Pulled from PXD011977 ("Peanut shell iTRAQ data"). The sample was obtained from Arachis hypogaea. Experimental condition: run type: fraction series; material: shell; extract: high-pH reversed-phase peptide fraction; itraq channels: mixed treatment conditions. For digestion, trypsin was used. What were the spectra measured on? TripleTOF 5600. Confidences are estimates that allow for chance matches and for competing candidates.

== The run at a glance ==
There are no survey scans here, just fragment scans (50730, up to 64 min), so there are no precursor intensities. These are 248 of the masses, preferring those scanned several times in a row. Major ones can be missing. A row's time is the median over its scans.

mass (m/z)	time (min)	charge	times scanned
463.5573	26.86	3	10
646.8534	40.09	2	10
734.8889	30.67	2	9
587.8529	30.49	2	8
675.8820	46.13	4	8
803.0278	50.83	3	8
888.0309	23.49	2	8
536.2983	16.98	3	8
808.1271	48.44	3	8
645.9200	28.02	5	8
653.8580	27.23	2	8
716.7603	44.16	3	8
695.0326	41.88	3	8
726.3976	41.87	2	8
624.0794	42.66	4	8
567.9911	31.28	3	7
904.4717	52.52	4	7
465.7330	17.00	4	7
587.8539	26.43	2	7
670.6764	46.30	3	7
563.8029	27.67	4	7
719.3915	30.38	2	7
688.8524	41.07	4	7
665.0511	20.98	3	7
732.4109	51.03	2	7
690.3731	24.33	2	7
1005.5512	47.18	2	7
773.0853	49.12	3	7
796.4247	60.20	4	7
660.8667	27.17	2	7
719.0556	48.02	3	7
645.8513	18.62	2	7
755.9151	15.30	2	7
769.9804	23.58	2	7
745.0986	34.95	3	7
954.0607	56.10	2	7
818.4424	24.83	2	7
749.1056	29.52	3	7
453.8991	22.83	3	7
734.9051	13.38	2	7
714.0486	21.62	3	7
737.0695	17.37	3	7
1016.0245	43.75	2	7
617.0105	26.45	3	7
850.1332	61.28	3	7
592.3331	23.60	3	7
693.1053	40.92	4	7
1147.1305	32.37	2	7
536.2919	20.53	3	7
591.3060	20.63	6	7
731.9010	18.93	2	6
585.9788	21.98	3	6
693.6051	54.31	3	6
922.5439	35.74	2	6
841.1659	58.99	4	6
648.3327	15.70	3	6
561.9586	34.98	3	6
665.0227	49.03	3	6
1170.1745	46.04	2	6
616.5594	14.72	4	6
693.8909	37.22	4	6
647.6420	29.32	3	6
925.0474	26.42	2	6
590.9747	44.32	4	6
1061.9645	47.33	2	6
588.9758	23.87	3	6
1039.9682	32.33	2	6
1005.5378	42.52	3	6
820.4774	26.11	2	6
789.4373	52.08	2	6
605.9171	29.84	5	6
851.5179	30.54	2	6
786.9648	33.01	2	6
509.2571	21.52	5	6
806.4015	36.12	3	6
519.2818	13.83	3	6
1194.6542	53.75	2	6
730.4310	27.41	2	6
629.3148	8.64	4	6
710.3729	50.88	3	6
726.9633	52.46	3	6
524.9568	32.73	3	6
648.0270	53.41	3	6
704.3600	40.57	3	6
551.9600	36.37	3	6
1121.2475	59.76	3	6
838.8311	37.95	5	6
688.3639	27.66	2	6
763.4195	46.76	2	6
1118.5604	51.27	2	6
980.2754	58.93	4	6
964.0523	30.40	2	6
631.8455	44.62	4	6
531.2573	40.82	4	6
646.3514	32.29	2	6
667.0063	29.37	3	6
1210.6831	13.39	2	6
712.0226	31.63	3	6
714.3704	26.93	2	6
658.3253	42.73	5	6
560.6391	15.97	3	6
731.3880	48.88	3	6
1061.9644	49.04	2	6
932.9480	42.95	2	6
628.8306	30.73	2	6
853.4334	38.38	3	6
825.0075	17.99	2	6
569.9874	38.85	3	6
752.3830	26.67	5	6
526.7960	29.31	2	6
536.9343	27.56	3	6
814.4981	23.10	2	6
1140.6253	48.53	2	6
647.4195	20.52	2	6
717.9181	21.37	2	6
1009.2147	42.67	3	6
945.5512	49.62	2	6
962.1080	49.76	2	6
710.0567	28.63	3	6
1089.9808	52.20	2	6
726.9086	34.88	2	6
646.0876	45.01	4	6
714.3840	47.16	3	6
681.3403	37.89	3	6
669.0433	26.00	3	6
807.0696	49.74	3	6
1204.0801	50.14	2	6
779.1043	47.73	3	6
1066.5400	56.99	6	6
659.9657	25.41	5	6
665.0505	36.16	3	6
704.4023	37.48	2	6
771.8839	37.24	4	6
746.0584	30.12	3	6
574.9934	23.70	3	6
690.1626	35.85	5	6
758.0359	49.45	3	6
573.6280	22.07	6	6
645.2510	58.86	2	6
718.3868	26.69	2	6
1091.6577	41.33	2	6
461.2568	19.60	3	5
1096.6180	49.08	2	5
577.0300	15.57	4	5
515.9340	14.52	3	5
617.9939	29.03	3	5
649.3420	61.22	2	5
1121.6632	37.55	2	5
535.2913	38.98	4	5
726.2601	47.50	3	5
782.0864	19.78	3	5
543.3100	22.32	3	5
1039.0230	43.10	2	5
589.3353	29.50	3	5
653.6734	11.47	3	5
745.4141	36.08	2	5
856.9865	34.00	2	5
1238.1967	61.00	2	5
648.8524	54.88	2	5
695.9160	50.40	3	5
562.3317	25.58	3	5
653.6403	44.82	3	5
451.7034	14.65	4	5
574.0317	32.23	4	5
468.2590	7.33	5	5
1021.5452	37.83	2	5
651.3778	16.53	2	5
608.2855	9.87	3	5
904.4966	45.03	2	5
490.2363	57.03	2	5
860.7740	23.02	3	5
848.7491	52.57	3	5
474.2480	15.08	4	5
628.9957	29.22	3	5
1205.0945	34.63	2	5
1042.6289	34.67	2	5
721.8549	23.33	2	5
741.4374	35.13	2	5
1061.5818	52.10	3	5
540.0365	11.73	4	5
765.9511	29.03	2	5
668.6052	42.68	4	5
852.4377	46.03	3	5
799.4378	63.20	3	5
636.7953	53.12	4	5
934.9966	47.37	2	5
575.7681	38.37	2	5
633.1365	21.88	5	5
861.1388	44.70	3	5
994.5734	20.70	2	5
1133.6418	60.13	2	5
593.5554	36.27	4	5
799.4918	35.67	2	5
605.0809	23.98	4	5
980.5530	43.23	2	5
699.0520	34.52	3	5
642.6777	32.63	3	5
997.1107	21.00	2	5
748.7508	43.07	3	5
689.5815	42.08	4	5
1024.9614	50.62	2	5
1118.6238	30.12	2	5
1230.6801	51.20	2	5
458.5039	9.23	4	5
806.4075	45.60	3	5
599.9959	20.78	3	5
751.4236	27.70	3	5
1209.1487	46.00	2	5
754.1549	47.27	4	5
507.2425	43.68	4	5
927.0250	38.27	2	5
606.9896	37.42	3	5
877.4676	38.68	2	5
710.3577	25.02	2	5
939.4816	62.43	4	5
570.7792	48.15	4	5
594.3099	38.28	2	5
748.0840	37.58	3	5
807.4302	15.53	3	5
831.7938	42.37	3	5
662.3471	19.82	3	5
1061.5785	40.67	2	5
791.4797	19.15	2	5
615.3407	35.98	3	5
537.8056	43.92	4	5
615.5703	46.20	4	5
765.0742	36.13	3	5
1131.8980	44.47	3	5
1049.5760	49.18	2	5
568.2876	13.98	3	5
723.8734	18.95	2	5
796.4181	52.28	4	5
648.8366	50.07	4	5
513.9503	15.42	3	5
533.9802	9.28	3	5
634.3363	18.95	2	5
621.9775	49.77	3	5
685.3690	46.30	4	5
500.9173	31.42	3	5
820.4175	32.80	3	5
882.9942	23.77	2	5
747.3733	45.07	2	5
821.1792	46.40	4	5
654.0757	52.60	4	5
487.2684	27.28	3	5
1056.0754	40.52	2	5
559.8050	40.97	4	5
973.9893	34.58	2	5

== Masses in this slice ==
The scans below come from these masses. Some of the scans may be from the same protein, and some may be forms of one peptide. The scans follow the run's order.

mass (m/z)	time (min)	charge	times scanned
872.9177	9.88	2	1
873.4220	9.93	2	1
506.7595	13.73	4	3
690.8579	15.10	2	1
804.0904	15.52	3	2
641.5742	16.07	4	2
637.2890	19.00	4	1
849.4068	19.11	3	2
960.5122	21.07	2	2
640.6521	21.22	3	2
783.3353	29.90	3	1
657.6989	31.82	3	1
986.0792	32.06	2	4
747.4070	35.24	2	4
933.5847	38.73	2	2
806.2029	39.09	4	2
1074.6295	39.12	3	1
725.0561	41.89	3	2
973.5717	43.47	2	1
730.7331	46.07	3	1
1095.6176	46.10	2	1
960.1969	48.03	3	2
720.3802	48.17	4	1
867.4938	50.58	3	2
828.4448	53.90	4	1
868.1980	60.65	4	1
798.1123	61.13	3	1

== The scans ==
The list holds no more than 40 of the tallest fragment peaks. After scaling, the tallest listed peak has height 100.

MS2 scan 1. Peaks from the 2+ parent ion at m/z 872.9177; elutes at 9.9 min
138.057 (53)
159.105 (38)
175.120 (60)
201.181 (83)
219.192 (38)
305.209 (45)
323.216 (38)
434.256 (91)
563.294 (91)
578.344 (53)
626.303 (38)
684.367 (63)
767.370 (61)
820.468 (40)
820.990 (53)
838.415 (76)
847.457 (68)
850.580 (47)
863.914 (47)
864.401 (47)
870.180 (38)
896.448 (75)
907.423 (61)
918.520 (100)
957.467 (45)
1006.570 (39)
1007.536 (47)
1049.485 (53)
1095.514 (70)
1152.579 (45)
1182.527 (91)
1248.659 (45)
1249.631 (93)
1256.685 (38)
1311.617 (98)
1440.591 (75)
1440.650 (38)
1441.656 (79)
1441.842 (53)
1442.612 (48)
Peptide: [iTRAQ8plex]-EESQEAAATSFDR
Confidence: secure
Other possibilities: none close
From: Fe2OG dioxygenase domain-containing protein (Ahy_B08g091930, A0A444Y2V4)
Ion assignments: [(175.120, "y1"), (767.370, "y7"), (838.415, "y8"), (1095.514, "y10"), (1182.527, "y11"), (434.256, "b1"), (563.294, "b2"), (907.423, "b5"), (1049.485, "b7"), (863.914, "p-H2O++"), (864.401, "p-NH3++")]

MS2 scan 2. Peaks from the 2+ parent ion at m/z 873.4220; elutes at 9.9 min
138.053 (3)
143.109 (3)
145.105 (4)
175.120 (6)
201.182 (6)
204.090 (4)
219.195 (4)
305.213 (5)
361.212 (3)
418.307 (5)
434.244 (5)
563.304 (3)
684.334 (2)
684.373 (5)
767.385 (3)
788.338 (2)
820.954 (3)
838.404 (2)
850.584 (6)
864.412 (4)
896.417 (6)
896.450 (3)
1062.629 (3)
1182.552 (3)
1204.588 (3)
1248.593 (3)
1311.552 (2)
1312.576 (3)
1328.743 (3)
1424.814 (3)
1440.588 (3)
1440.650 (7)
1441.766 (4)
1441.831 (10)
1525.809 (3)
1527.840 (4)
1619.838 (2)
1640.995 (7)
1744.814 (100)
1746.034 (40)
Peptide: [iTRAQ8plex]-EESQEAAATSFDR at M+1
Confidence: outside chance
Other possibilities: none close
From: Fe2OG dioxygenase domain-containing protein (Ahy_B08g091930, A0A444Y2V4), if the peptide is right
Ion assignments: [(175.120, "y1"), (838.404, "y8"), (1182.552, "y11"), (563.304, "b2"), (1204.588, "b9-NH3"), (864.412, "p-NH3++"), (305.213, "intact tag")]

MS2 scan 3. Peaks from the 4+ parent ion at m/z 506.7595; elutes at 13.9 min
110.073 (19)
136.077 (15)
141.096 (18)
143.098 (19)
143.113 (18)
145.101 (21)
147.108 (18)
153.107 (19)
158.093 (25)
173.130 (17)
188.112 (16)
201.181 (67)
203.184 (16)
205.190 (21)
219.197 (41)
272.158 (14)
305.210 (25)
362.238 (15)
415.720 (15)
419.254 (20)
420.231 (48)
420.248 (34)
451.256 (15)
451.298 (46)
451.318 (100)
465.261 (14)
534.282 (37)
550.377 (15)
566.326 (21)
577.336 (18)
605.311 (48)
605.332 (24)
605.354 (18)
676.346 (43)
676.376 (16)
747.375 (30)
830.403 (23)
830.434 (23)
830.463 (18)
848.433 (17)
Peptide: not identified

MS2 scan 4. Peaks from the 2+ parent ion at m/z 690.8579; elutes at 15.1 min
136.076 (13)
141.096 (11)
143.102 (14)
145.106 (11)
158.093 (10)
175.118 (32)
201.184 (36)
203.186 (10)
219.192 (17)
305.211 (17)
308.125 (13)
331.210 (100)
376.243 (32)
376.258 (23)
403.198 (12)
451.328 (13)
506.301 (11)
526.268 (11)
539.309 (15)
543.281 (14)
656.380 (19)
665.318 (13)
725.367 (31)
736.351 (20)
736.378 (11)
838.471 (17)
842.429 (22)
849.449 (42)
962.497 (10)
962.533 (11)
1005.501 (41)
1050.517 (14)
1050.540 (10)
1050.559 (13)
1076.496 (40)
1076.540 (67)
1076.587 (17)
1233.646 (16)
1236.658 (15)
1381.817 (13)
Peptide: [iTRAQ8plex]-AYGELPDGVR
Confidence: secure
Other possibilities: none close
From: Eukaryotic translation initiation factor 4C (Ahy_B02g057475, A0A445ABZ4)
Ion assignments: [(175.118, "y1"), (331.210, "y3"), (543.281, "y5"), (656.380, "y6"), (842.429, "y8"), (1005.501, "y9"), (376.243, "b1"), (539.309, "b2"), (725.367, "b4"), (838.471, "b5"), (1050.540, "b7"), (158.093, "y1-NH3"), (526.268, "y5-NH3"), (136.076, "Imm-Y"), (305.211, "intact tag")]

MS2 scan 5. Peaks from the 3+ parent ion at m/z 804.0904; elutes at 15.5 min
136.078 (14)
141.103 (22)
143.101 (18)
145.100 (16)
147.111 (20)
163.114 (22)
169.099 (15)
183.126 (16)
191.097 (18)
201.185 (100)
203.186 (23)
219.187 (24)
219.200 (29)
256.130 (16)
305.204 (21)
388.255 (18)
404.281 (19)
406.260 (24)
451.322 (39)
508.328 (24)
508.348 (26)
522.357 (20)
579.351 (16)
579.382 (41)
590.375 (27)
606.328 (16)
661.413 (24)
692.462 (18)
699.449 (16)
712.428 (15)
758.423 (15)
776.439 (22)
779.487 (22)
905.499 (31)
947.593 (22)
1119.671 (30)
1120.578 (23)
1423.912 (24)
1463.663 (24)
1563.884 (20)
Peptide: [iTRAQ8plex]-TLAADESQGN[Deamidated]GNPASLAGK[iTRAQ8plex]
Confidence: uncertain
Other possibilities: [iTRAQ8plex]-TLAADESQGNGNPASLAGK[iTRAQ8plex] at M+1 [outside chance]; [iTRAQ8plex]-TLAADESQGNGN[Deamidated]PASLAGK[iTRAQ8plex] [outside chance]
A deamidated peptide is hard to tell from a heavier isotope of the unmodified one.
From: Ras-related protein (Ahy_A03g010616, A0A445DMY3)
Ion assignments (first sequence): [(451.322, "y1"), (508.348, "y2"), (579.382, "y3"), (692.462, "y4"), (779.487, "y5"), (947.593, "y7"), (406.260, "b1"), (590.375, "b3"), (661.413, "b4"), (776.439, "b5"), (905.499, "b6"), (1120.578, "b8"), (1463.663, "b12"), (758.423, "b5-H2O"), (256.130, "internal-PAS")]

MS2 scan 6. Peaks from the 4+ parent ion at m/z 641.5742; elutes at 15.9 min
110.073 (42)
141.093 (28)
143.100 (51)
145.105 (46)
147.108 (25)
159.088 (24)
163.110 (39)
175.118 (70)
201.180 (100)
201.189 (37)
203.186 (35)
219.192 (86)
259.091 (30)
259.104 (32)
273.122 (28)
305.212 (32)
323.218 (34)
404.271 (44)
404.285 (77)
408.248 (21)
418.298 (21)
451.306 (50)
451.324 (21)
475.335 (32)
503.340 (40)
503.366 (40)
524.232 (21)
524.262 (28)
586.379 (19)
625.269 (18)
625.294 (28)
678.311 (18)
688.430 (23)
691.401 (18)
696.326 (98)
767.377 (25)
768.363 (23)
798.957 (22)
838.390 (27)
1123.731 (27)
Peptide: [iTRAQ8plex]-VVTSK[iTRAQ8plex]EESQEAAATSFDR
Confidence: secure
Other possibilities: none close
From: Fe2OG dioxygenase domain-containing protein (Ahy_B08g091930, A0A444Y2V4)
Ion assignments: [(175.118, "y1"), (625.294, "y5"), (696.326, "y6"), (767.377, "y7"), (838.390, "y8"), (404.285, "b1"), (503.340, "b2"), (1123.731, "b5"), (691.401, "b7++"), (798.957, "b9++"), (273.122, "y2-NH3"), (678.311, "y6-H2O"), (586.379, "b3-H2O"), (305.212, "intact tag")]

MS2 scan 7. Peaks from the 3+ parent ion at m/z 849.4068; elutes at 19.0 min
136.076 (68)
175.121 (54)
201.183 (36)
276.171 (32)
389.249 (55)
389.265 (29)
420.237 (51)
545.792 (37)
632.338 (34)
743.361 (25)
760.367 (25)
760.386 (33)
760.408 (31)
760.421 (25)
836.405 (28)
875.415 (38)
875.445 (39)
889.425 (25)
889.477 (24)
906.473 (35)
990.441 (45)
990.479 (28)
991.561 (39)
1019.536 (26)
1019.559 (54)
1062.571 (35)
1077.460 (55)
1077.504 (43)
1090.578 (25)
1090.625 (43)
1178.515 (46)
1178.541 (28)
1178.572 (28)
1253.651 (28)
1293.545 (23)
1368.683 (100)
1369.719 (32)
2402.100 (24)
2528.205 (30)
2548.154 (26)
Peptide: [iTRAQ8plex]-DRWSGLAYDTSDDQQDITR
Confidence: secure
Other possibilities: none close
From: Ribulose bisphosphate carboxylase/oxygenase activase, chloroplastic (Ahy_A02g007075, A0A445EBQ2)
Ion assignments: [(175.121, "y1"), (276.171, "y2"), (389.249, "y3"), (632.338, "y5"), (760.386, "y6"), (875.415, "y7"), (990.441, "y8"), (1077.460, "y9"), (1178.541, "y10"), (1293.545, "y11"), (420.237, "b1"), (906.473, "b5"), (1019.559, "b6"), (1090.578, "b7"), (545.792, "b7++"), (1253.651, "b8"), (1368.683, "b9"), (836.405, "b12++"), (743.361, "y6-NH3"), (889.425, "b5-NH3"), (991.561, "a6"), (136.076, "Imm-Y")]

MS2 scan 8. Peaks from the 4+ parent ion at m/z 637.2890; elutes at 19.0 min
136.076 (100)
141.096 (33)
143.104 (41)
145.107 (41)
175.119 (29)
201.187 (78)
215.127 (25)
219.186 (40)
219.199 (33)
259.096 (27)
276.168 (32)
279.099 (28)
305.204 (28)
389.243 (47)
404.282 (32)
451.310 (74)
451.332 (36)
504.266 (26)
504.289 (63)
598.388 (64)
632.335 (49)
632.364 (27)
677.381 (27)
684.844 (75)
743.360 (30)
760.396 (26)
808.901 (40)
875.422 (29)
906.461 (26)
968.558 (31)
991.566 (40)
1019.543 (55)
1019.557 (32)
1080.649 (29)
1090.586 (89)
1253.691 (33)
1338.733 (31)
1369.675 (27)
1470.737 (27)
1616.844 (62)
The same neutral mass as scan 7, at another charge and at about the same time. The peaks in common include scan 7's b6, b7, y1, y2, y3, y5, y6 and y7.
Peptide: [iTRAQ8plex]-DRWSGLAYDTSDDQQDITR
Confidence: secure
Other possibilities: none close
From: Ribulose bisphosphate carboxylase/oxygenase activase, chloroplastic (Ahy_A02g007075, A0A445EBQ2)
Ion assignments: [(175.119, "y1"), (276.168, "y2"), (389.243, "y3"), (632.335, "y5"), (760.396, "y6"), (875.422, "y7"), (906.461, "b5"), (1019.557, "b6"), (1090.586, "b7"), (684.844, "b9++"), (743.360, "y6-NH3"), (991.566, "a6"), (136.076, "Imm-Y")]

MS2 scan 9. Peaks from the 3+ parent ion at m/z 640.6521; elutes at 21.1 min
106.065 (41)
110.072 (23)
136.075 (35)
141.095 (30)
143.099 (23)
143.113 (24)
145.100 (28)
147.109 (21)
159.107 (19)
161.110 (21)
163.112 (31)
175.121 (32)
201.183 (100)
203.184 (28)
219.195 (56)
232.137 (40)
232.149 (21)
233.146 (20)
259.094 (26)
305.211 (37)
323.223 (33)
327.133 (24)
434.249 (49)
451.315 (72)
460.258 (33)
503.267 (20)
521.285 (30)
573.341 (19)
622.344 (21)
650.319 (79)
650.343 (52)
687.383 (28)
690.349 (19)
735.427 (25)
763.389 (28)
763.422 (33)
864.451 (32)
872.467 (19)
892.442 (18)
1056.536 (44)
Peptide: [iTRAQ8plex]-ESELTPSNANILDGR
Confidence: secure
Other possibilities: none close
From: peptidylprolyl isomerase (Ahy_B05g075808, A0A444Z235)
Ion assignments: [(175.121, "y1"), (232.137, "y2"), (460.258, "y4"), (573.341, "y5"), (687.383, "y6"), (872.467, "y8"), (1056.536, "y10"), (434.249, "b1"), (521.285, "b2"), (650.319, "b3"), (763.422, "b4"), (864.451, "b5"), (503.267, "b2-H2O"), (622.344, "a3"), (305.211, "intact tag")]

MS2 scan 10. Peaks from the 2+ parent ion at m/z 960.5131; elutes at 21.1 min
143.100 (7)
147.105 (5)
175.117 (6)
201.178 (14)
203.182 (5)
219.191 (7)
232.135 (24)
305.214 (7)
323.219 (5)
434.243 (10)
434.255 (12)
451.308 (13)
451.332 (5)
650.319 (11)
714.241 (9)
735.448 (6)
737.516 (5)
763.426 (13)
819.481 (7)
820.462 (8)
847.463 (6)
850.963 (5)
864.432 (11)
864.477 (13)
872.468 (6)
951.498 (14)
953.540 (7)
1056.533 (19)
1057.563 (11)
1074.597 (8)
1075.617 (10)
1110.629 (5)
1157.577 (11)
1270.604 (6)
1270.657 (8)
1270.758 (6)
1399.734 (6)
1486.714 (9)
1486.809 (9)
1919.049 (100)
The same neutral mass as scan 9, at another charge and at about the same time. The peaks in common include scan 9's b1, b3, b4, y1, y8 and y10.
Peptide: [iTRAQ8plex]-ESELTPSNANILDGR
Confidence: secure
Other possibilities: none close
From: peptidylprolyl isomerase (Ahy_B05g075808, A0A444Z235)
Ion assignments: [(175.117, "y1"), (872.468, "y8"), (1056.533, "y10"), (1157.577, "y11"), (1270.657, "y12"), (1399.734, "y13"), (434.255, "b1"), (650.319, "b3"), (763.426, "b4"), (864.477, "b5"), (951.498, "p-H2O++"), (305.214, "intact tag")]

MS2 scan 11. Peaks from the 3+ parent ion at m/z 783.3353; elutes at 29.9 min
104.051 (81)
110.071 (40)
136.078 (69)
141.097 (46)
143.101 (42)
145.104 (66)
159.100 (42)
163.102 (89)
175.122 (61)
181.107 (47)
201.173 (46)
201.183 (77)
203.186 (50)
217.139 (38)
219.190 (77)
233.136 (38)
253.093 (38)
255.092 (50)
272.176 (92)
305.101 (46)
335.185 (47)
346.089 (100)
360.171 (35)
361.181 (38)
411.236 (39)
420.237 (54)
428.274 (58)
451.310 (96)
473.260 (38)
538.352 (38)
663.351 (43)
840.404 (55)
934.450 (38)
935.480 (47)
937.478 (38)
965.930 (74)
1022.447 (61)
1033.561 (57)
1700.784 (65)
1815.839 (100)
Peptide: [Acetyl]-MMIDDDMEAGSLGPYHDRPR
Confidence: probable
Other possibilities: none close
From: H(+)-exporting diphosphatase (Ahy_B04g068923, A0A444ZB15)
Ion assignments: [(175.122, "y1"), (272.176, "y2"), (428.274, "y3"), (663.351, "y12++"), (1700.784, "y15"), (1815.839, "y16"), (965.930, "y17++"), (1022.447, "y18++"), (305.101, "b2"), (346.089, "internal-DDD"), (104.051, "Imm-M"), (110.071, "Imm-H"), (136.078, "Imm-Y")]

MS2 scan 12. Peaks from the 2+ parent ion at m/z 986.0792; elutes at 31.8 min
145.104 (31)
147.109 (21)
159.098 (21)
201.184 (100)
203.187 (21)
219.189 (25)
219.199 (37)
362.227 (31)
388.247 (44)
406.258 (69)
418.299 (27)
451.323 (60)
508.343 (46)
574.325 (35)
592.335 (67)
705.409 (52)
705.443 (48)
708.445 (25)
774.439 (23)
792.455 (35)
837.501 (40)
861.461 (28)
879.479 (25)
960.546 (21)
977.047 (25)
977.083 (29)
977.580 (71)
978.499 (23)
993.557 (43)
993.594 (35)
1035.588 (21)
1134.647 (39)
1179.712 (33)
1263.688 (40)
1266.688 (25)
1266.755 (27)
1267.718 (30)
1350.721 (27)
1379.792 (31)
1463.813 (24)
Peptide: [iTRAQ8plex]-TWISSVGVESIGK[iTRAQ8plex]
Confidence: secure
Other possibilities: none close
From: Ribulose bisphosphate carboxylase/oxygenase activase, chloroplastic (Ahy_A02g007075, A0A445EBQ2)
Ion assignments: [(451.323, "y1"), (508.343, "y2"), (708.445, "y4"), (837.501, "y5"), (993.594, "y7"), (1179.712, "y9"), (1379.792, "y11"), (406.258, "b1"), (592.335, "b2"), (792.455, "b4"), (879.479, "b5"), (1035.588, "b7"), (1134.647, "b8"), (1263.688, "b9"), (1350.721, "b10"), (1463.813, "b11"), (574.325, "b2-H2O"), (774.439, "b4-H2O"), (861.461, "b5-H2O"), (960.546, "b6-H2O"), (977.083, "p-H2O++")]

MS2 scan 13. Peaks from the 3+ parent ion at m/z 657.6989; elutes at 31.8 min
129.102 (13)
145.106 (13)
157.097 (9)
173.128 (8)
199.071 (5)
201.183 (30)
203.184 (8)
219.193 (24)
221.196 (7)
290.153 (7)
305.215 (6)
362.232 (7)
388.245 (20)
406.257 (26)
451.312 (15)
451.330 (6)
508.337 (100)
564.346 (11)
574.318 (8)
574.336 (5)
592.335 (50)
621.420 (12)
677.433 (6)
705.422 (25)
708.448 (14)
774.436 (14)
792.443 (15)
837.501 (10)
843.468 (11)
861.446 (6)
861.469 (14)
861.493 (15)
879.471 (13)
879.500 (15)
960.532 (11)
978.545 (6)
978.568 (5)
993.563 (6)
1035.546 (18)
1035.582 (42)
The same neutral mass as scan 12, in a different charge state and at about the same time. Shared peaks include that scan's b1, b2, b4, b7, y1, y2, y4 and y5.
Peptide: [iTRAQ8plex]-TWISSVGVESIGK[iTRAQ8plex]
Confidence: secure
Other possibilities: none close
From: Ribulose bisphosphate carboxylase/oxygenase activase, chloroplastic (Ahy_A02g007075, A0A445EBQ2)
Ion assignments: [(451.312, "y1"), (508.337, "y2"), (621.420, "y3"), (708.448, "y4"), (837.501, "y5"), (993.563, "y7"), (406.257, "b1"), (592.335, "b2"), (705.422, "b3"), (792.443, "b4"), (879.500, "b5"), (978.545, "b6"), (1035.582, "b7"), (574.336, "b2-H2O"), (774.436, "b4-H2O"), (861.469, "b5-H2O"), (960.532, "b6-H2O"), (564.346, "a2"), (677.433, "a3"), (129.102, "internal-VG-CO"), (157.097, "internal-VG")]

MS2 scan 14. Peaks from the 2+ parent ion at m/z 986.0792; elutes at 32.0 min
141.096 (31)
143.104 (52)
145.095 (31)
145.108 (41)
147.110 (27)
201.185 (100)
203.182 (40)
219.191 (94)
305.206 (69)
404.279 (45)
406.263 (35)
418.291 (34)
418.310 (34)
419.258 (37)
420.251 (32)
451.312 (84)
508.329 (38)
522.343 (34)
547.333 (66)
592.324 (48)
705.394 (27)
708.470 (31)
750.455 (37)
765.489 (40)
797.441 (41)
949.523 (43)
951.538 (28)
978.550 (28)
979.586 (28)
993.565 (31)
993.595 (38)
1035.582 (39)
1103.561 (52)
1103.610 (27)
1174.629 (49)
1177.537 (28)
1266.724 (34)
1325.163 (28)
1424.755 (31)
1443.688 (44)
Same precursor as scan 12 and at about the same time. Recurring here: scan 12's b1, b7, y1 and y7.
Peptide: [iTRAQ8plex]-TWISSVGVESIGK[iTRAQ8plex]
Confidence: secure
Other possibilities: none close
From: Ribulose bisphosphate carboxylase/oxygenase activase, chloroplastic (Ahy_A02g007075, A0A445EBQ2)
Ion assignments: [(451.312, "y1"), (508.329, "y2"), (993.595, "y7"), (1266.724, "y10"), (406.263, "b1"), (978.550, "b6"), (1035.582, "b7")]

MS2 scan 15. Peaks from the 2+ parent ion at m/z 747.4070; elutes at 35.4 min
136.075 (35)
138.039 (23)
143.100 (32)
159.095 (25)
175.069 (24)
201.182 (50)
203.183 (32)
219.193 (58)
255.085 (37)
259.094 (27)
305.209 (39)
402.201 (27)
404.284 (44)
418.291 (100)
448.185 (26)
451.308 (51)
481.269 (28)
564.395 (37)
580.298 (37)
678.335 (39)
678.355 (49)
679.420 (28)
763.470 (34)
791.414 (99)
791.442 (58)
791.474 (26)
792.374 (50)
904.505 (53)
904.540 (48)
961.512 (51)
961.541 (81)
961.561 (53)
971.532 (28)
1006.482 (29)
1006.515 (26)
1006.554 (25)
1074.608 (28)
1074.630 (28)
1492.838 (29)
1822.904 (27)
Peptide: [iTRAQ8plex]-VGC[Carbamidomethyl]GIIGLQSSV
Confidence: secure
Other possibilities: none close
From: Superoxide dismutase [Cu-Zn] (Ahy_B10g106154, A0A444XAB7)
Ion assignments: [(404.284, "b1"), (678.355, "b4"), (791.442, "b5"), (904.540, "b6"), (961.541, "b7"), (1074.630, "b8"), (402.201, "y4-H2O")]

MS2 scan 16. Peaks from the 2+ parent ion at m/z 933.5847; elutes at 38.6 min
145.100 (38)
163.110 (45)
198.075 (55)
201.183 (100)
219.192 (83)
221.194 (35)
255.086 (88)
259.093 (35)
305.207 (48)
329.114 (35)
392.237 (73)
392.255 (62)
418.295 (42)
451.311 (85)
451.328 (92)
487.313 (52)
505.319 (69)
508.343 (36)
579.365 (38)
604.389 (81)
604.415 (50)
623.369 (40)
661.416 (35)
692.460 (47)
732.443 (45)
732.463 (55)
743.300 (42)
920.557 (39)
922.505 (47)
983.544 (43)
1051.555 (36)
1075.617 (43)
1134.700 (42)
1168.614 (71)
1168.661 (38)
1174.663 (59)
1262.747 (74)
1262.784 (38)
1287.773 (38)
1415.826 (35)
Peptide: [iTRAQ8plex]-SIVGATLEVIQK[iTRAQ8plex]
Confidence: secure
Other possibilities: none close
From: Large ribosomal subunit protein eL24 (Ahy_A06g028332, A0A445CQX6)
Ion assignments: [(451.311, "y1"), (579.365, "y2"), (692.460, "y3"), (920.557, "y5"), (1134.700, "y7"), (1262.747, "y9"), (392.237, "b1"), (505.319, "b2"), (604.389, "b3"), (661.416, "b4"), (732.463, "b5"), (1075.617, "b8"), (1174.663, "b9"), (1287.773, "b10"), (1415.826, "b11"), (623.369, "y9-NH3++"), (487.313, "b2-H2O"), (305.207, "intact tag")]

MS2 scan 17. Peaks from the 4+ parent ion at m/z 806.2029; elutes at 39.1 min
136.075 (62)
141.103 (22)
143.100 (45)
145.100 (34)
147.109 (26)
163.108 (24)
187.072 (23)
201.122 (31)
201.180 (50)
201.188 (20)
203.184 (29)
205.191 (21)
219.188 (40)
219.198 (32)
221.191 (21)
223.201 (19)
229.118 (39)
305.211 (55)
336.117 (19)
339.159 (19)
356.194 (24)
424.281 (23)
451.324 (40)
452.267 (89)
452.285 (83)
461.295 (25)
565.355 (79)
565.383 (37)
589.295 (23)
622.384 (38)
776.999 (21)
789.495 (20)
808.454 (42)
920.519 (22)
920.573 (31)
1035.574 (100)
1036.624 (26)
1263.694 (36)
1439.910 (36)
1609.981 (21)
Peptide: [iTRAQ8plex]-FLGGQLDLDADGYIVTK[iTRAQ8plex]PGTTK[iTRAQ8plex]
Confidence: probable
Other possibilities: none close
From: Thioredoxin reductase (Ahy_Scaffold1g107240, A0A444WV29)
Ion assignments: [(451.324, "y1"), (1439.910, "y8"), (776.999, "y9++"), (452.285, "b1"), (565.355, "b2"), (622.384, "b3"), (1035.574, "b7"), (1263.694, "b9"), (424.281, "a1"), (336.117, "internal-DGY"), (356.194, "internal-LGGQ"), (136.075, "Imm-Y"), (305.211, "intact tag")]

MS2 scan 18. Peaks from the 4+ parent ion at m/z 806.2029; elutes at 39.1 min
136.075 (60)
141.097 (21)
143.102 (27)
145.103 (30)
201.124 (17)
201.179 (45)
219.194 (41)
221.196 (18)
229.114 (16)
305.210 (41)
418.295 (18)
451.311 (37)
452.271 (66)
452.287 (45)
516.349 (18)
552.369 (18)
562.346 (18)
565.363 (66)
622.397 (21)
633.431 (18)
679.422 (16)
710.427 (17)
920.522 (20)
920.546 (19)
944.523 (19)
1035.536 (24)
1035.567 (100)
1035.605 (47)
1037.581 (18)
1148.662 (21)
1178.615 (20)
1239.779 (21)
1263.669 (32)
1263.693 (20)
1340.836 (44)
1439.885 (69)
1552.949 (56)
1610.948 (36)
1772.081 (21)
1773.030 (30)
Same precursor as scan 17 and at about the same time. The peaks in common include that scan's b1, b2, b3, b7, b9 and y8.
Peptide: [iTRAQ8plex]-FLGGQLDLDADGYIVTK[iTRAQ8plex]PGTTK[iTRAQ8plex]
Confidence: secure
Other possibilities: none close
From: Thioredoxin reductase (Ahy_Scaffold1g107240, A0A444WV29)
Ion assignments: [(451.311, "y1"), (552.369, "y2"), (710.427, "y4"), (1239.779, "y6"), (1340.836, "y7"), (1439.885, "y8"), (1037.581, "y14++"), (452.287, "b1"), (565.363, "b2"), (622.397, "b3"), (920.546, "b6"), (1035.567, "b7"), (1148.662, "b8"), (1263.693, "b9"), (201.124, "internal-VT"), (136.075, "Imm-Y"), (305.210, "intact tag")]

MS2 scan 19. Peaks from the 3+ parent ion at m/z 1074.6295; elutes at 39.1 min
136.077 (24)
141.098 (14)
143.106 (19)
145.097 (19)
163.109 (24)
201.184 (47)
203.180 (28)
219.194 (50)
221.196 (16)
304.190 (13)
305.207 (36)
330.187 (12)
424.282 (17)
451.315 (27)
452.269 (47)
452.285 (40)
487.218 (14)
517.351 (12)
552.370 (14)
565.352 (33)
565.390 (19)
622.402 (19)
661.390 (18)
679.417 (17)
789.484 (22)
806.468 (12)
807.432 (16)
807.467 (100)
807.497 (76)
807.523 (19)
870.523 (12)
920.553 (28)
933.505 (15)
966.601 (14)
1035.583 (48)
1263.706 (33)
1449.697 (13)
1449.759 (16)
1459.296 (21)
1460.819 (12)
Same neutral mass as scan 17, at another charge and at about the same time. Shared peaks include scan 17's b1, b7, b9 and y1.
Peptide: [iTRAQ8plex]-FLGGQLDLDADGYIVTK[iTRAQ8plex]PGTTK[iTRAQ8plex]
Confidence: probable
Other possibilities: none close
From: Thioredoxin reductase (Ahy_Scaffold1g107240, A0A444WV29)
Ion assignments: [(451.315, "y1"), (552.370, "y2"), (807.497, "y5"), (452.285, "b1"), (622.402, "b3"), (679.417, "b4"), (807.467, "b5"), (920.553, "b6"), (1035.583, "b7"), (1263.706, "b9"), (1449.759, "b11"), (789.484, "y5-H2O"), (661.390, "b4-H2O"), (424.282, "a1"), (136.077, "Imm-Y")]

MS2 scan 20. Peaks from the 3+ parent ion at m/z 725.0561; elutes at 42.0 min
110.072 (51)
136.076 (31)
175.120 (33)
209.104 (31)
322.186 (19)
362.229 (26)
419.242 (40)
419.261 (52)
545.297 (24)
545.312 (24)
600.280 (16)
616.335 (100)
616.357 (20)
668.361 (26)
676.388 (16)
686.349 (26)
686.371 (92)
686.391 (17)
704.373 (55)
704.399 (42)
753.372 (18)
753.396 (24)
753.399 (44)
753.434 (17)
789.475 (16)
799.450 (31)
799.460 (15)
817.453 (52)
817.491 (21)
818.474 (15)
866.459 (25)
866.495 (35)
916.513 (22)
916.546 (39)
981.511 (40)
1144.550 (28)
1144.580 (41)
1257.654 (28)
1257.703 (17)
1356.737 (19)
Peptide: [iTRAQ8plex]-GGPTSLVIYDIHALQER
Confidence: secure
Other possibilities: none close
From: ribose-phosphate diphosphokinase (Ahy_A07g031394, A0A444YEU5)
Ion assignments: [(175.120, "y1"), (545.297, "y4"), (616.335, "y5"), (753.399, "y6"), (866.495, "y7"), (981.511, "y8"), (1144.580, "y9"), (1257.654, "y10"), (1356.737, "y11"), (362.229, "b1"), (419.261, "b2"), (704.399, "b5"), (916.546, "b7"), (686.371, "b5-H2O"), (799.460, "b6-H2O"), (209.104, "internal-HA"), (110.072, "Imm-H"), (136.076, "Imm-Y")]

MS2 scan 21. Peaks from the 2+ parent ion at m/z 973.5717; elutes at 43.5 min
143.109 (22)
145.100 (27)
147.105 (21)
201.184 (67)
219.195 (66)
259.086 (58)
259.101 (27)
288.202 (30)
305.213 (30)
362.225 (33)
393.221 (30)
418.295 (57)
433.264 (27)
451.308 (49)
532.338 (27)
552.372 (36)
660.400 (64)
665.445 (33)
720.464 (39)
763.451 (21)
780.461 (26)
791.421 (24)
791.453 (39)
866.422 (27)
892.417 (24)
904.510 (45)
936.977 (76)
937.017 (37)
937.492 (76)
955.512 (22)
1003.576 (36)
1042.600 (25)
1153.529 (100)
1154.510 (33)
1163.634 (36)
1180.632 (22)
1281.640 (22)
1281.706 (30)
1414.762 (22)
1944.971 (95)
Peptide: [iTRAQ8plex]-GAVGAMLVYDITK[iTRAQ8plex]
Confidence: secure
Other possibilities: none close
From: Ras-related protein (Ahy_A03g010616, A0A445DMY3)
Ion assignments: [(451.308, "y1"), (552.372, "y2"), (665.445, "y3"), (780.461, "y4"), (1042.600, "y6"), (1414.762, "y10"), (433.264, "b2"), (532.338, "b3"), (660.400, "b5"), (791.453, "b6"), (904.510, "b7"), (1003.576, "b8"), (1281.706, "b10"), (763.451, "y4-NH3"), (305.213, "intact tag")]

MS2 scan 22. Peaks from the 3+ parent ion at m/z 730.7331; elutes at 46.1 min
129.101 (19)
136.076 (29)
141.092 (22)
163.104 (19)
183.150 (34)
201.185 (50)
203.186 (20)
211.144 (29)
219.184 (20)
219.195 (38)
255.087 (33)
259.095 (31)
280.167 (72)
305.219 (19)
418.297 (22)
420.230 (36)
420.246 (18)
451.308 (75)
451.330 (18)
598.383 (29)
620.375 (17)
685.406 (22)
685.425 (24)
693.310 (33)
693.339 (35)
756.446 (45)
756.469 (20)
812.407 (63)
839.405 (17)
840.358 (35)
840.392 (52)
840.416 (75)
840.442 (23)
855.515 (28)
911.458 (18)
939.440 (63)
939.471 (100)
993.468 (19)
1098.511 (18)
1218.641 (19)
Peptide: [iTRAQ8plex]-DSEGFVPISVVASFK[iTRAQ8plex]
Confidence: secure
Other possibilities: none close
From: HTH La-type RNA-binding domain-containing protein (Ahy_B06g081673, A0A444YLL4)
Ion assignments: [(598.383, "y2"), (685.425, "y3"), (756.446, "y4"), (855.515, "y5"), (420.246, "b1"), (693.339, "b4"), (840.392, "b5"), (939.471, "b6"), (1218.641, "b9-H2O"), (812.407, "a5")]

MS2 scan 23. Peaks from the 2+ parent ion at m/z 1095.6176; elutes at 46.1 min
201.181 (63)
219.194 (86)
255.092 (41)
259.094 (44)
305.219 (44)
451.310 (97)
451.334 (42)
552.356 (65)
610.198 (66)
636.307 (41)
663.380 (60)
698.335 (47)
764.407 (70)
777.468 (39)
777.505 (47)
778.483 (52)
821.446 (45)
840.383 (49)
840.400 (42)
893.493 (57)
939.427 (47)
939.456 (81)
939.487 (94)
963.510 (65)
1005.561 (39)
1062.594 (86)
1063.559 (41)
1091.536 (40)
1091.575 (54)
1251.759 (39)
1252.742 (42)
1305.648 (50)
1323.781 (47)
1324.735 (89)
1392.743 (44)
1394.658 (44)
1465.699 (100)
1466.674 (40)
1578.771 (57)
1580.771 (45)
Peptide: [iTRAQ8plex]-DSEGFVPISVVASFK[iTRAQ8plex]
Confidence: probable
Other possibilities: none close
From: HTH La-type RNA-binding domain-containing protein (Ahy_B06g081673, A0A444YLL4)
Ion assignments: [(451.310, "y1"), (1251.759, "y9"), (636.307, "b3"), (840.400, "b5"), (939.487, "b6")]
Probable co-eluting peptide: [iTRAQ8plex]-NMITGAAQMDGAILVVSGADGPMPQTK[iTRAQ8plex] (3+, m/z 1094.60): b3 663.380, b5 821.446, y6 1005.561, y7 1062.594, b8 1091.575, b11 1394.658, b12 1465.699

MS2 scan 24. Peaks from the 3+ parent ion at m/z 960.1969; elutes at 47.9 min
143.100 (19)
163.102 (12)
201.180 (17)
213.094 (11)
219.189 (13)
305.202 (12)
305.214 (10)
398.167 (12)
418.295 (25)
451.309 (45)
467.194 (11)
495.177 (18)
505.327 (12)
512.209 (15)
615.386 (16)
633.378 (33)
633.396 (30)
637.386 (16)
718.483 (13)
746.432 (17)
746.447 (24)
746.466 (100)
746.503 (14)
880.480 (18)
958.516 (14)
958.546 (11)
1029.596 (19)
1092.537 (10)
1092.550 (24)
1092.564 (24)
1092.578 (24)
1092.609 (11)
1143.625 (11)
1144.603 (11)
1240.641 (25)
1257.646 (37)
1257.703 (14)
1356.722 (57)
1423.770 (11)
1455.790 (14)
Peptide: [iTRAQ8plex]-LSQLPDANNVVIAFPDDGAWK[iTRAQ8plex]
Confidence: secure
Other possibilities: none close
From: ribose-phosphate diphosphokinase (Ahy_A07g031394, A0A444YEU5)
Ion assignments: [(451.309, "y1"), (637.386, "y2"), (880.480, "y5"), (1092.564, "y7"), (1423.770, "y10"), (418.295, "b1"), (505.327, "b2"), (633.396, "b3"), (746.466, "b4"), (958.546, "b6"), (1029.596, "b7"), (1143.625, "b8"), (1356.722, "b10"), (1455.790, "b11"), (615.386, "b3-H2O"), (1240.641, "b9-NH3"), (398.167, "internal-PDAN"), (512.209, "internal-PDANN"), (305.214, "intact tag")]

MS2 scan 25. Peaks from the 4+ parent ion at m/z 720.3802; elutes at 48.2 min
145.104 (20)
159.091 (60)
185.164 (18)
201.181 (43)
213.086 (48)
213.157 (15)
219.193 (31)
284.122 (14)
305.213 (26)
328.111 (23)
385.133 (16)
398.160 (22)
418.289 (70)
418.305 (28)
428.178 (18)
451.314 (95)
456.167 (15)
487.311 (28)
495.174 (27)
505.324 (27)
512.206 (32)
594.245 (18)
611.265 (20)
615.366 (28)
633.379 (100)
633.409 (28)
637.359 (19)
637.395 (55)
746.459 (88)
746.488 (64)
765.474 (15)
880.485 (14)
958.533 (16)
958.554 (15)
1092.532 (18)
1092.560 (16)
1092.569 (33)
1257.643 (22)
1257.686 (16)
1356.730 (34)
The same neutral mass as scan 24, in a different charge state and at about the same time. The peaks in common include that scan's b2, b4, b6, b10, y1, y2, y5 and y7.
Peptide: [iTRAQ8plex]-LSQLPDANNVVIAFPDDGAWK[iTRAQ8plex]
Confidence: secure
Other possibilities: none close
From: ribose-phosphate diphosphokinase (Ahy_A07g031394, A0A444YEU5)
Ion assignments: [(451.314, "y1"), (637.395, "y2"), (880.485, "y5"), (1092.560, "y7"), (418.289, "b1"), (505.324, "b2"), (633.379, "b3"), (746.459, "b4"), (958.554, "b6"), (1257.686, "b9"), (1356.730, "b10"), (487.311, "b2-H2O"), (615.366, "b3-H2O"), (185.164, "internal-VI-CO"), (213.086, "internal-PD"), (213.157, "internal-VI"), (284.122, "internal-PDA"), (328.111, "internal-PDD"), (385.133, "internal-PDDG"), (456.167, "internal-PDDGA"), (512.206, "internal-PDANN"), (159.091, "Imm-W"), (305.213, "intact tag")]

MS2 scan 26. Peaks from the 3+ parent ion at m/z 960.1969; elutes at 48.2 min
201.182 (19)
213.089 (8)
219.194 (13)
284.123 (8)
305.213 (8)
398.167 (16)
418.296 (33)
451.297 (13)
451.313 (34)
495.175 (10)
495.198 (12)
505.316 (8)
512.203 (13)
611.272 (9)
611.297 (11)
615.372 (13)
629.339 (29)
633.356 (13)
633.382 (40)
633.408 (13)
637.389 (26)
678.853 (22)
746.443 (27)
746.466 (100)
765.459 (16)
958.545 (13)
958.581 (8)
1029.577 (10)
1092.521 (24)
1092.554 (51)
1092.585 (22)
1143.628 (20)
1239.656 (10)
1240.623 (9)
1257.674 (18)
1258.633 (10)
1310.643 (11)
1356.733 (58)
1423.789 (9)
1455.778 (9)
The same precursor as scan 24 and at about the same time. Recurring here: that scan's b6, b7, b8, b10, b11, y1, y2 and y7.
Peptide: [iTRAQ8plex]-LSQLPDANNVVIAFPDDGAWK[iTRAQ8plex]
Confidence: secure
Other possibilities: none close
From: ribose-phosphate diphosphokinase (Ahy_A07g031394, A0A444YEU5)
Ion assignments: [(451.313, "y1"), (637.389, "y2"), (765.459, "y4"), (1092.554, "y7"), (1310.643, "y9"), (418.296, "b1"), (505.316, "b2"), (633.382, "b3"), (746.466, "b4"), (958.545, "b6"), (1029.577, "b7"), (1143.628, "b8"), (1257.674, "b9"), (1356.733, "b10"), (1455.778, "b11"), (615.372, "b3-H2O"), (1239.656, "b9-H2O"), (1240.623, "b9-NH3"), (284.123, "internal-PDA"), (398.167, "internal-PDAN"), (512.203, "internal-PDANN"), (611.272, "internal-PDANNV"), (305.213, "intact tag")]

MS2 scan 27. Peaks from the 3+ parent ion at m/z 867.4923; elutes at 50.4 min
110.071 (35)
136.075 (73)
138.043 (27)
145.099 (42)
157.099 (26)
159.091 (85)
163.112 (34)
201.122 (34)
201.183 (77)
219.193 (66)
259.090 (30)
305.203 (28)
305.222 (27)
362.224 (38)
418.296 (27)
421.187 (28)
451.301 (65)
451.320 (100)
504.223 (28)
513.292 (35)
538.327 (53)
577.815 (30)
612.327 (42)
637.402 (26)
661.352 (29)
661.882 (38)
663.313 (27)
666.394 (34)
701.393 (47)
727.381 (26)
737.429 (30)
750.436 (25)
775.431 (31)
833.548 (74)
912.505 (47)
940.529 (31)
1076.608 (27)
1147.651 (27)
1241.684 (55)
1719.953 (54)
Peptide: [iTRAQ8plex]-ELLDHLESVLANEPVSVK[iTRAQ8plex]
Confidence: probable
Other possibilities: none close
From: alpha,alpha-trehalose-phosphate synthase (UDP-forming) (DS421_19g672170, A0A6B9VFY2)
Ion assignments: [(451.320, "y1"), (637.402, "y3"), (833.548, "y5"), (1076.608, "y7"), (1147.651, "y8"), (775.431, "b4"), (912.505, "b5"), (513.292, "b6++"), (577.815, "b7++"), (1241.684, "b8"), (612.327, "b8-H2O++"), (110.071, "Imm-H")]

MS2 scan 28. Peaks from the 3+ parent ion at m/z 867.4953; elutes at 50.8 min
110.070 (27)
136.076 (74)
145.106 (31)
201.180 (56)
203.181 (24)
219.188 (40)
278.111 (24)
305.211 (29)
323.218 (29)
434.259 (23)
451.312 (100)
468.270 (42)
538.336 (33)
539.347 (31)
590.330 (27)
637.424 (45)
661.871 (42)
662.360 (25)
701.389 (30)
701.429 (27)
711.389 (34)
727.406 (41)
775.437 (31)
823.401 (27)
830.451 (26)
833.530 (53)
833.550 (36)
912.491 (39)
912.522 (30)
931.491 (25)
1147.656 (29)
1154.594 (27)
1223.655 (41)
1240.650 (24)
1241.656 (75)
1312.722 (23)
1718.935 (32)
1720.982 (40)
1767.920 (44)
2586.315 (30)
The same precursor as scan 27 and at about the same time. The peaks in common include that scan's b4, b5, y1, y5 and y8.
Peptide: [iTRAQ8plex]-ELLDHLESVLANEPVSVK[iTRAQ8plex]
Confidence: probable
Other possibilities: none close
From: alpha,alpha-trehalose-phosphate synthase (UDP-forming) (DS421_19g672170, A0A6B9VFY2)
Ion assignments: [(451.312, "y1"), (637.424, "y3"), (833.530, "y5"), (1147.656, "y8"), (434.259, "b1"), (775.437, "b4"), (912.522, "b5"), (1241.656, "b8"), (727.406, "b10++"), (1767.920, "b13"), (1223.655, "b8-H2O"), (661.871, "b9-H2O++"), (110.070, "Imm-H"), (305.211, "intact tag")]

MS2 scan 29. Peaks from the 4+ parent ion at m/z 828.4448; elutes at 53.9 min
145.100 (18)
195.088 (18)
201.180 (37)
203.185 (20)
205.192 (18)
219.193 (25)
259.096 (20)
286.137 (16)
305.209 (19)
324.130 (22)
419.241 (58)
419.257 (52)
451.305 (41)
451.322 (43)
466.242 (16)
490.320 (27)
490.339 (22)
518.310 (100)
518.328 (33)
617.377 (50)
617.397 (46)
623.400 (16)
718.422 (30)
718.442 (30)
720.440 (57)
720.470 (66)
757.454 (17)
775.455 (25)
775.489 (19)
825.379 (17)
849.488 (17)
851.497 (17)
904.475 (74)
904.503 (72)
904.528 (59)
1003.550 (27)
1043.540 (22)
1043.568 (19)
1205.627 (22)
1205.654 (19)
Peptide: [iTRAQ8plex]-NVVTGEVSDLSVN[Deamidated]GLFFAIGHEPATK[iTRAQ8plex]
Confidence: uncertain
Other possibilities: [iTRAQ8plex]-NVVTGEVSDLSVNGLFFAIGHEPATK[iTRAQ8plex] at M+1 [outside chance]
A deamidated peptide is hard to tell from a heavier isotope of the unmodified one.
From: Thioredoxin reductase (Ahy_Scaffold1g107240, A0A444WV29), if the peptide is right
Ion assignments (first sequence): [(451.322, "y1"), (623.400, "y3"), (720.470, "y4"), (849.488, "y5"), (1043.568, "y7"), (419.257, "b1"), (518.328, "b2"), (617.397, "b3"), (718.442, "b4"), (775.455, "b5"), (904.503, "b6"), (1205.627, "b9"), (757.454, "b5-H2O"), (490.320, "a2"), (324.130, "internal-GHE")]

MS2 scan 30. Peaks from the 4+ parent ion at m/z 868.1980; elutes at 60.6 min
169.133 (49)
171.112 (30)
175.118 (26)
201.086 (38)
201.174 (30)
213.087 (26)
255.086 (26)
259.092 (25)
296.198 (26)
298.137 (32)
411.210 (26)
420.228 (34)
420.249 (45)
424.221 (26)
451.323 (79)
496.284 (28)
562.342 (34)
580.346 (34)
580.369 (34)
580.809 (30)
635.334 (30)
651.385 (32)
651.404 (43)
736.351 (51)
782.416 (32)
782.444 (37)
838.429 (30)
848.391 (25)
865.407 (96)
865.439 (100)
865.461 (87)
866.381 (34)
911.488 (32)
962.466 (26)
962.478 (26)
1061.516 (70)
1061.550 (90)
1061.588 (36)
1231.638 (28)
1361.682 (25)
Peptide: [iTRAQ8plex]-DSQTEPVVAEVVDTIINDETVEMAEK[iTRAQ8plex]
Confidence: probable
Other possibilities: none close
From: SAP domain-containing protein (Ahy_A03g011919, A0A445DS31)
Ion assignments: [(451.323, "y1"), (580.369, "y2"), (651.404, "y3"), (782.444, "y4"), (911.488, "y5"), (420.249, "b1"), (635.334, "b3"), (865.439, "b5"), (962.478, "b6"), (1061.550, "b7"), (1231.638, "b9"), (848.391, "b5-NH3"), (296.198, "internal-PVV"), (496.284, "internal-PVVAE")]

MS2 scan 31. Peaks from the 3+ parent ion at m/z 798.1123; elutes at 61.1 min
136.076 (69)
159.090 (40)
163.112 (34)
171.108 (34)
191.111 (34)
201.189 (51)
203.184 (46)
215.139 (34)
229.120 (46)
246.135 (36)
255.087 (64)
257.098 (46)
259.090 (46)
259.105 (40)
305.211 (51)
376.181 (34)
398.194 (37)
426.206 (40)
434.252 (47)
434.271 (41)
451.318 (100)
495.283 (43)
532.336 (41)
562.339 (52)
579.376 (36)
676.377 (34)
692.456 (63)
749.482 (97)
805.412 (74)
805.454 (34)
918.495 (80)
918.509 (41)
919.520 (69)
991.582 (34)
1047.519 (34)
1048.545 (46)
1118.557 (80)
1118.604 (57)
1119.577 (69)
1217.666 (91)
Peptide: [iTRAQ8plex]-ELEELEAVLAELGLQK[iTRAQ8plex]
Confidence: secure
Other possibilities: none close
From: Uncharacterized protein (Ahy_B03g065575, A0A445A220)
Ion assignments: [(451.318, "y1"), (579.376, "y2"), (692.456, "y3"), (749.482, "y4"), (434.252, "b1"), (676.377, "b3"), (805.412, "b4"), (918.509, "b5"), (1118.604, "b7"), (1217.666, "b8"), (562.339, "y2-NH3"), (305.211, "intact tag")]

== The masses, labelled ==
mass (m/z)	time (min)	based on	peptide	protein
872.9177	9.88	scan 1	[iTRAQ8plex]-EESQEAAATSFDR	Fe2OG dioxygenase domain-containing protein (A0A444Y2V4)
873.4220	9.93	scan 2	[iTRAQ8plex]-EESQEAAATSFDR at M+1 (only a guess)	Fe2OG dioxygenase domain-containing protein (A0A444Y2V4), if the peptide is right
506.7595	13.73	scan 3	no label	-
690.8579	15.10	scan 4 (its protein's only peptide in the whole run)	[iTRAQ8plex]-AYGELPDGVR	Eukaryotic translation initiation factor 4C (A0A445ABZ4) (rests on one peptide)
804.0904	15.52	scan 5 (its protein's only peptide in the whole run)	[iTRAQ8plex]-TLAADESQGN[Deamidated]GNPASLAGK[iTRAQ8plex] (uncertain)	Ras-related protein (A0A445DMY3) (rests on one peptide)
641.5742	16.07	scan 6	[iTRAQ8plex]-VVTSK[iTRAQ8plex]EESQEAAATSFDR	Fe2OG dioxygenase domain-containing protein (A0A444Y2V4)
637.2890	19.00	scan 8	[iTRAQ8plex]-DRWSGLAYDTSDDQQDITR	Ribulose bisphosphate carboxylase/oxygenase activase, chloroplastic (A0A445EBQ2)
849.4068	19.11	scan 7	[iTRAQ8plex]-DRWSGLAYDTSDDQQDITR	Ribulose bisphosphate carboxylase/oxygenase activase, chloroplastic (A0A445EBQ2)
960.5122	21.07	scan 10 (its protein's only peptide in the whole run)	[iTRAQ8plex]-ESELTPSNANILDGR	peptidylprolyl isomerase (A0A444Z235) (rests on one peptide)
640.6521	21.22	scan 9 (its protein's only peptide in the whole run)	[iTRAQ8plex]-ESELTPSNANILDGR	peptidylprolyl isomerase (A0A444Z235) (rests on one peptide)
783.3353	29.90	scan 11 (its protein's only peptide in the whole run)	[Acetyl]-MMIDDDMEAGSLGPYHDRPR	H(+)-exporting diphosphatase (A0A444ZB15) (rests on one peptide)
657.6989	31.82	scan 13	[iTRAQ8plex]-TWISSVGVESIGK[iTRAQ8plex]	Ribulose bisphosphate carboxylase/oxygenase activase, chloroplastic (A0A445EBQ2)
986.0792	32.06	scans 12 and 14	[iTRAQ8plex]-TWISSVGVESIGK[iTRAQ8plex]	Ribulose bisphosphate carboxylase/oxygenase activase, chloroplastic (A0A445EBQ2)
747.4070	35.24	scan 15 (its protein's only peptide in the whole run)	[iTRAQ8plex]-VGC[Carbamidomethyl]GIIGLQSSV	Superoxide dismutase [Cu-Zn] (A0A444XAB7) (rests on one peptide)
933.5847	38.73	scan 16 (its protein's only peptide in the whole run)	[iTRAQ8plex]-SIVGATLEVIQK[iTRAQ8plex]	Large ribosomal subunit protein eL24 (A0A445CQX6) (rests on one peptide)
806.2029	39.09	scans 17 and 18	[iTRAQ8plex]-FLGGQLDLDADGYIVTK[iTRAQ8plex]PGTTK[iTRAQ8plex]	Thioredoxin reductase (A0A444WV29)
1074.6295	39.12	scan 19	[iTRAQ8plex]-FLGGQLDLDADGYIVTK[iTRAQ8plex]PGTTK[iTRAQ8plex]	Thioredoxin reductase (A0A444WV29)
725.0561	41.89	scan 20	[iTRAQ8plex]-GGPTSLVIYDIHALQER	ribose-phosphate diphosphokinase (A0A444YEU5)
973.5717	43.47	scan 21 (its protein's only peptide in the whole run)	[iTRAQ8plex]-GAVGAMLVYDITK[iTRAQ8plex]	Ras-related protein (A0A445DMY3) (rests on one peptide)
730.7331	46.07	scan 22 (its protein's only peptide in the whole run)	[iTRAQ8plex]-DSEGFVPISVVASFK[iTRAQ8plex]	HTH La-type RNA-binding domain-containing protein (A0A444YLL4) (rests on one peptide)
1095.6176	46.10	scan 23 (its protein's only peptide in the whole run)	[iTRAQ8plex]-DSEGFVPISVVASFK[iTRAQ8plex]	HTH La-type RNA-binding domain-containing protein (A0A444YLL4) (rests on one peptide)
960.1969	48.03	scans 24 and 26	[iTRAQ8plex]-LSQLPDANNVVIAFPDDGAWK[iTRAQ8plex]	ribose-phosphate diphosphokinase (A0A444YEU5)
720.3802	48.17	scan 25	[iTRAQ8plex]-LSQLPDANNVVIAFPDDGAWK[iTRAQ8plex]	ribose-phosphate diphosphokinase (A0A444YEU5)
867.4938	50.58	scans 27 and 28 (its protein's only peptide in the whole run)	[iTRAQ8plex]-ELLDHLESVLANEPVSVK[iTRAQ8plex]	alpha,alpha-trehalose-phosphate synthase (UDP-forming) (A0A6B9VFY2) (rests on one peptide)
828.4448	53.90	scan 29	[iTRAQ8plex]-NVVTGEVSDLSVN[Deamidated]GLFFAIGHEPATK[iTRAQ8plex] (uncertain)	Thioredoxin reductase (A0A444WV29), if the peptide is right
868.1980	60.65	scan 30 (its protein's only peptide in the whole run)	[iTRAQ8plex]-DSQTEPVVAEVVDTIINDETVEMAEK[iTRAQ8plex]	SAP domain-containing protein (A0A445DS31) (rests on one peptide)
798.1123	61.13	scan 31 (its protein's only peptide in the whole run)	[iTRAQ8plex]-ELEELEAVLAELGLQK[iTRAQ8plex]	Uncharacterized protein (A0A445A220) (rests on one peptide)

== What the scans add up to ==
- Scans 1 and 6: 2 peptides of Fe2OG dioxygenase domain-containing protein (Ahy_B08g091930, A0A444Y2V4). These scans cover residues 357-374 of its 723 residues. Scan 2 may belong here too.
- Scans 5 and 21: 2 peptides of Ras-related protein (Ahy_A03g010616, A0A445DMY3). These scans cover residues 91-103 and 188-206 of its 228 residues.
- Scans 7, 8, 12, 13 and 14: 2 peptides of Ribulose bisphosphate carboxylase/oxygenase activase, chloroplastic (Ahy_A02g007075, A0A445EBQ2). These scans cover residues 63-81 and 353-365 of its 468 residues.
- Scans 20, 24, 25 and 26: 2 peptides of ribose-phosphate diphosphokinase (Ahy_A07g031394, A0A444YEU5). These scans cover residues 140-156 and 178-198 of its 328 residues.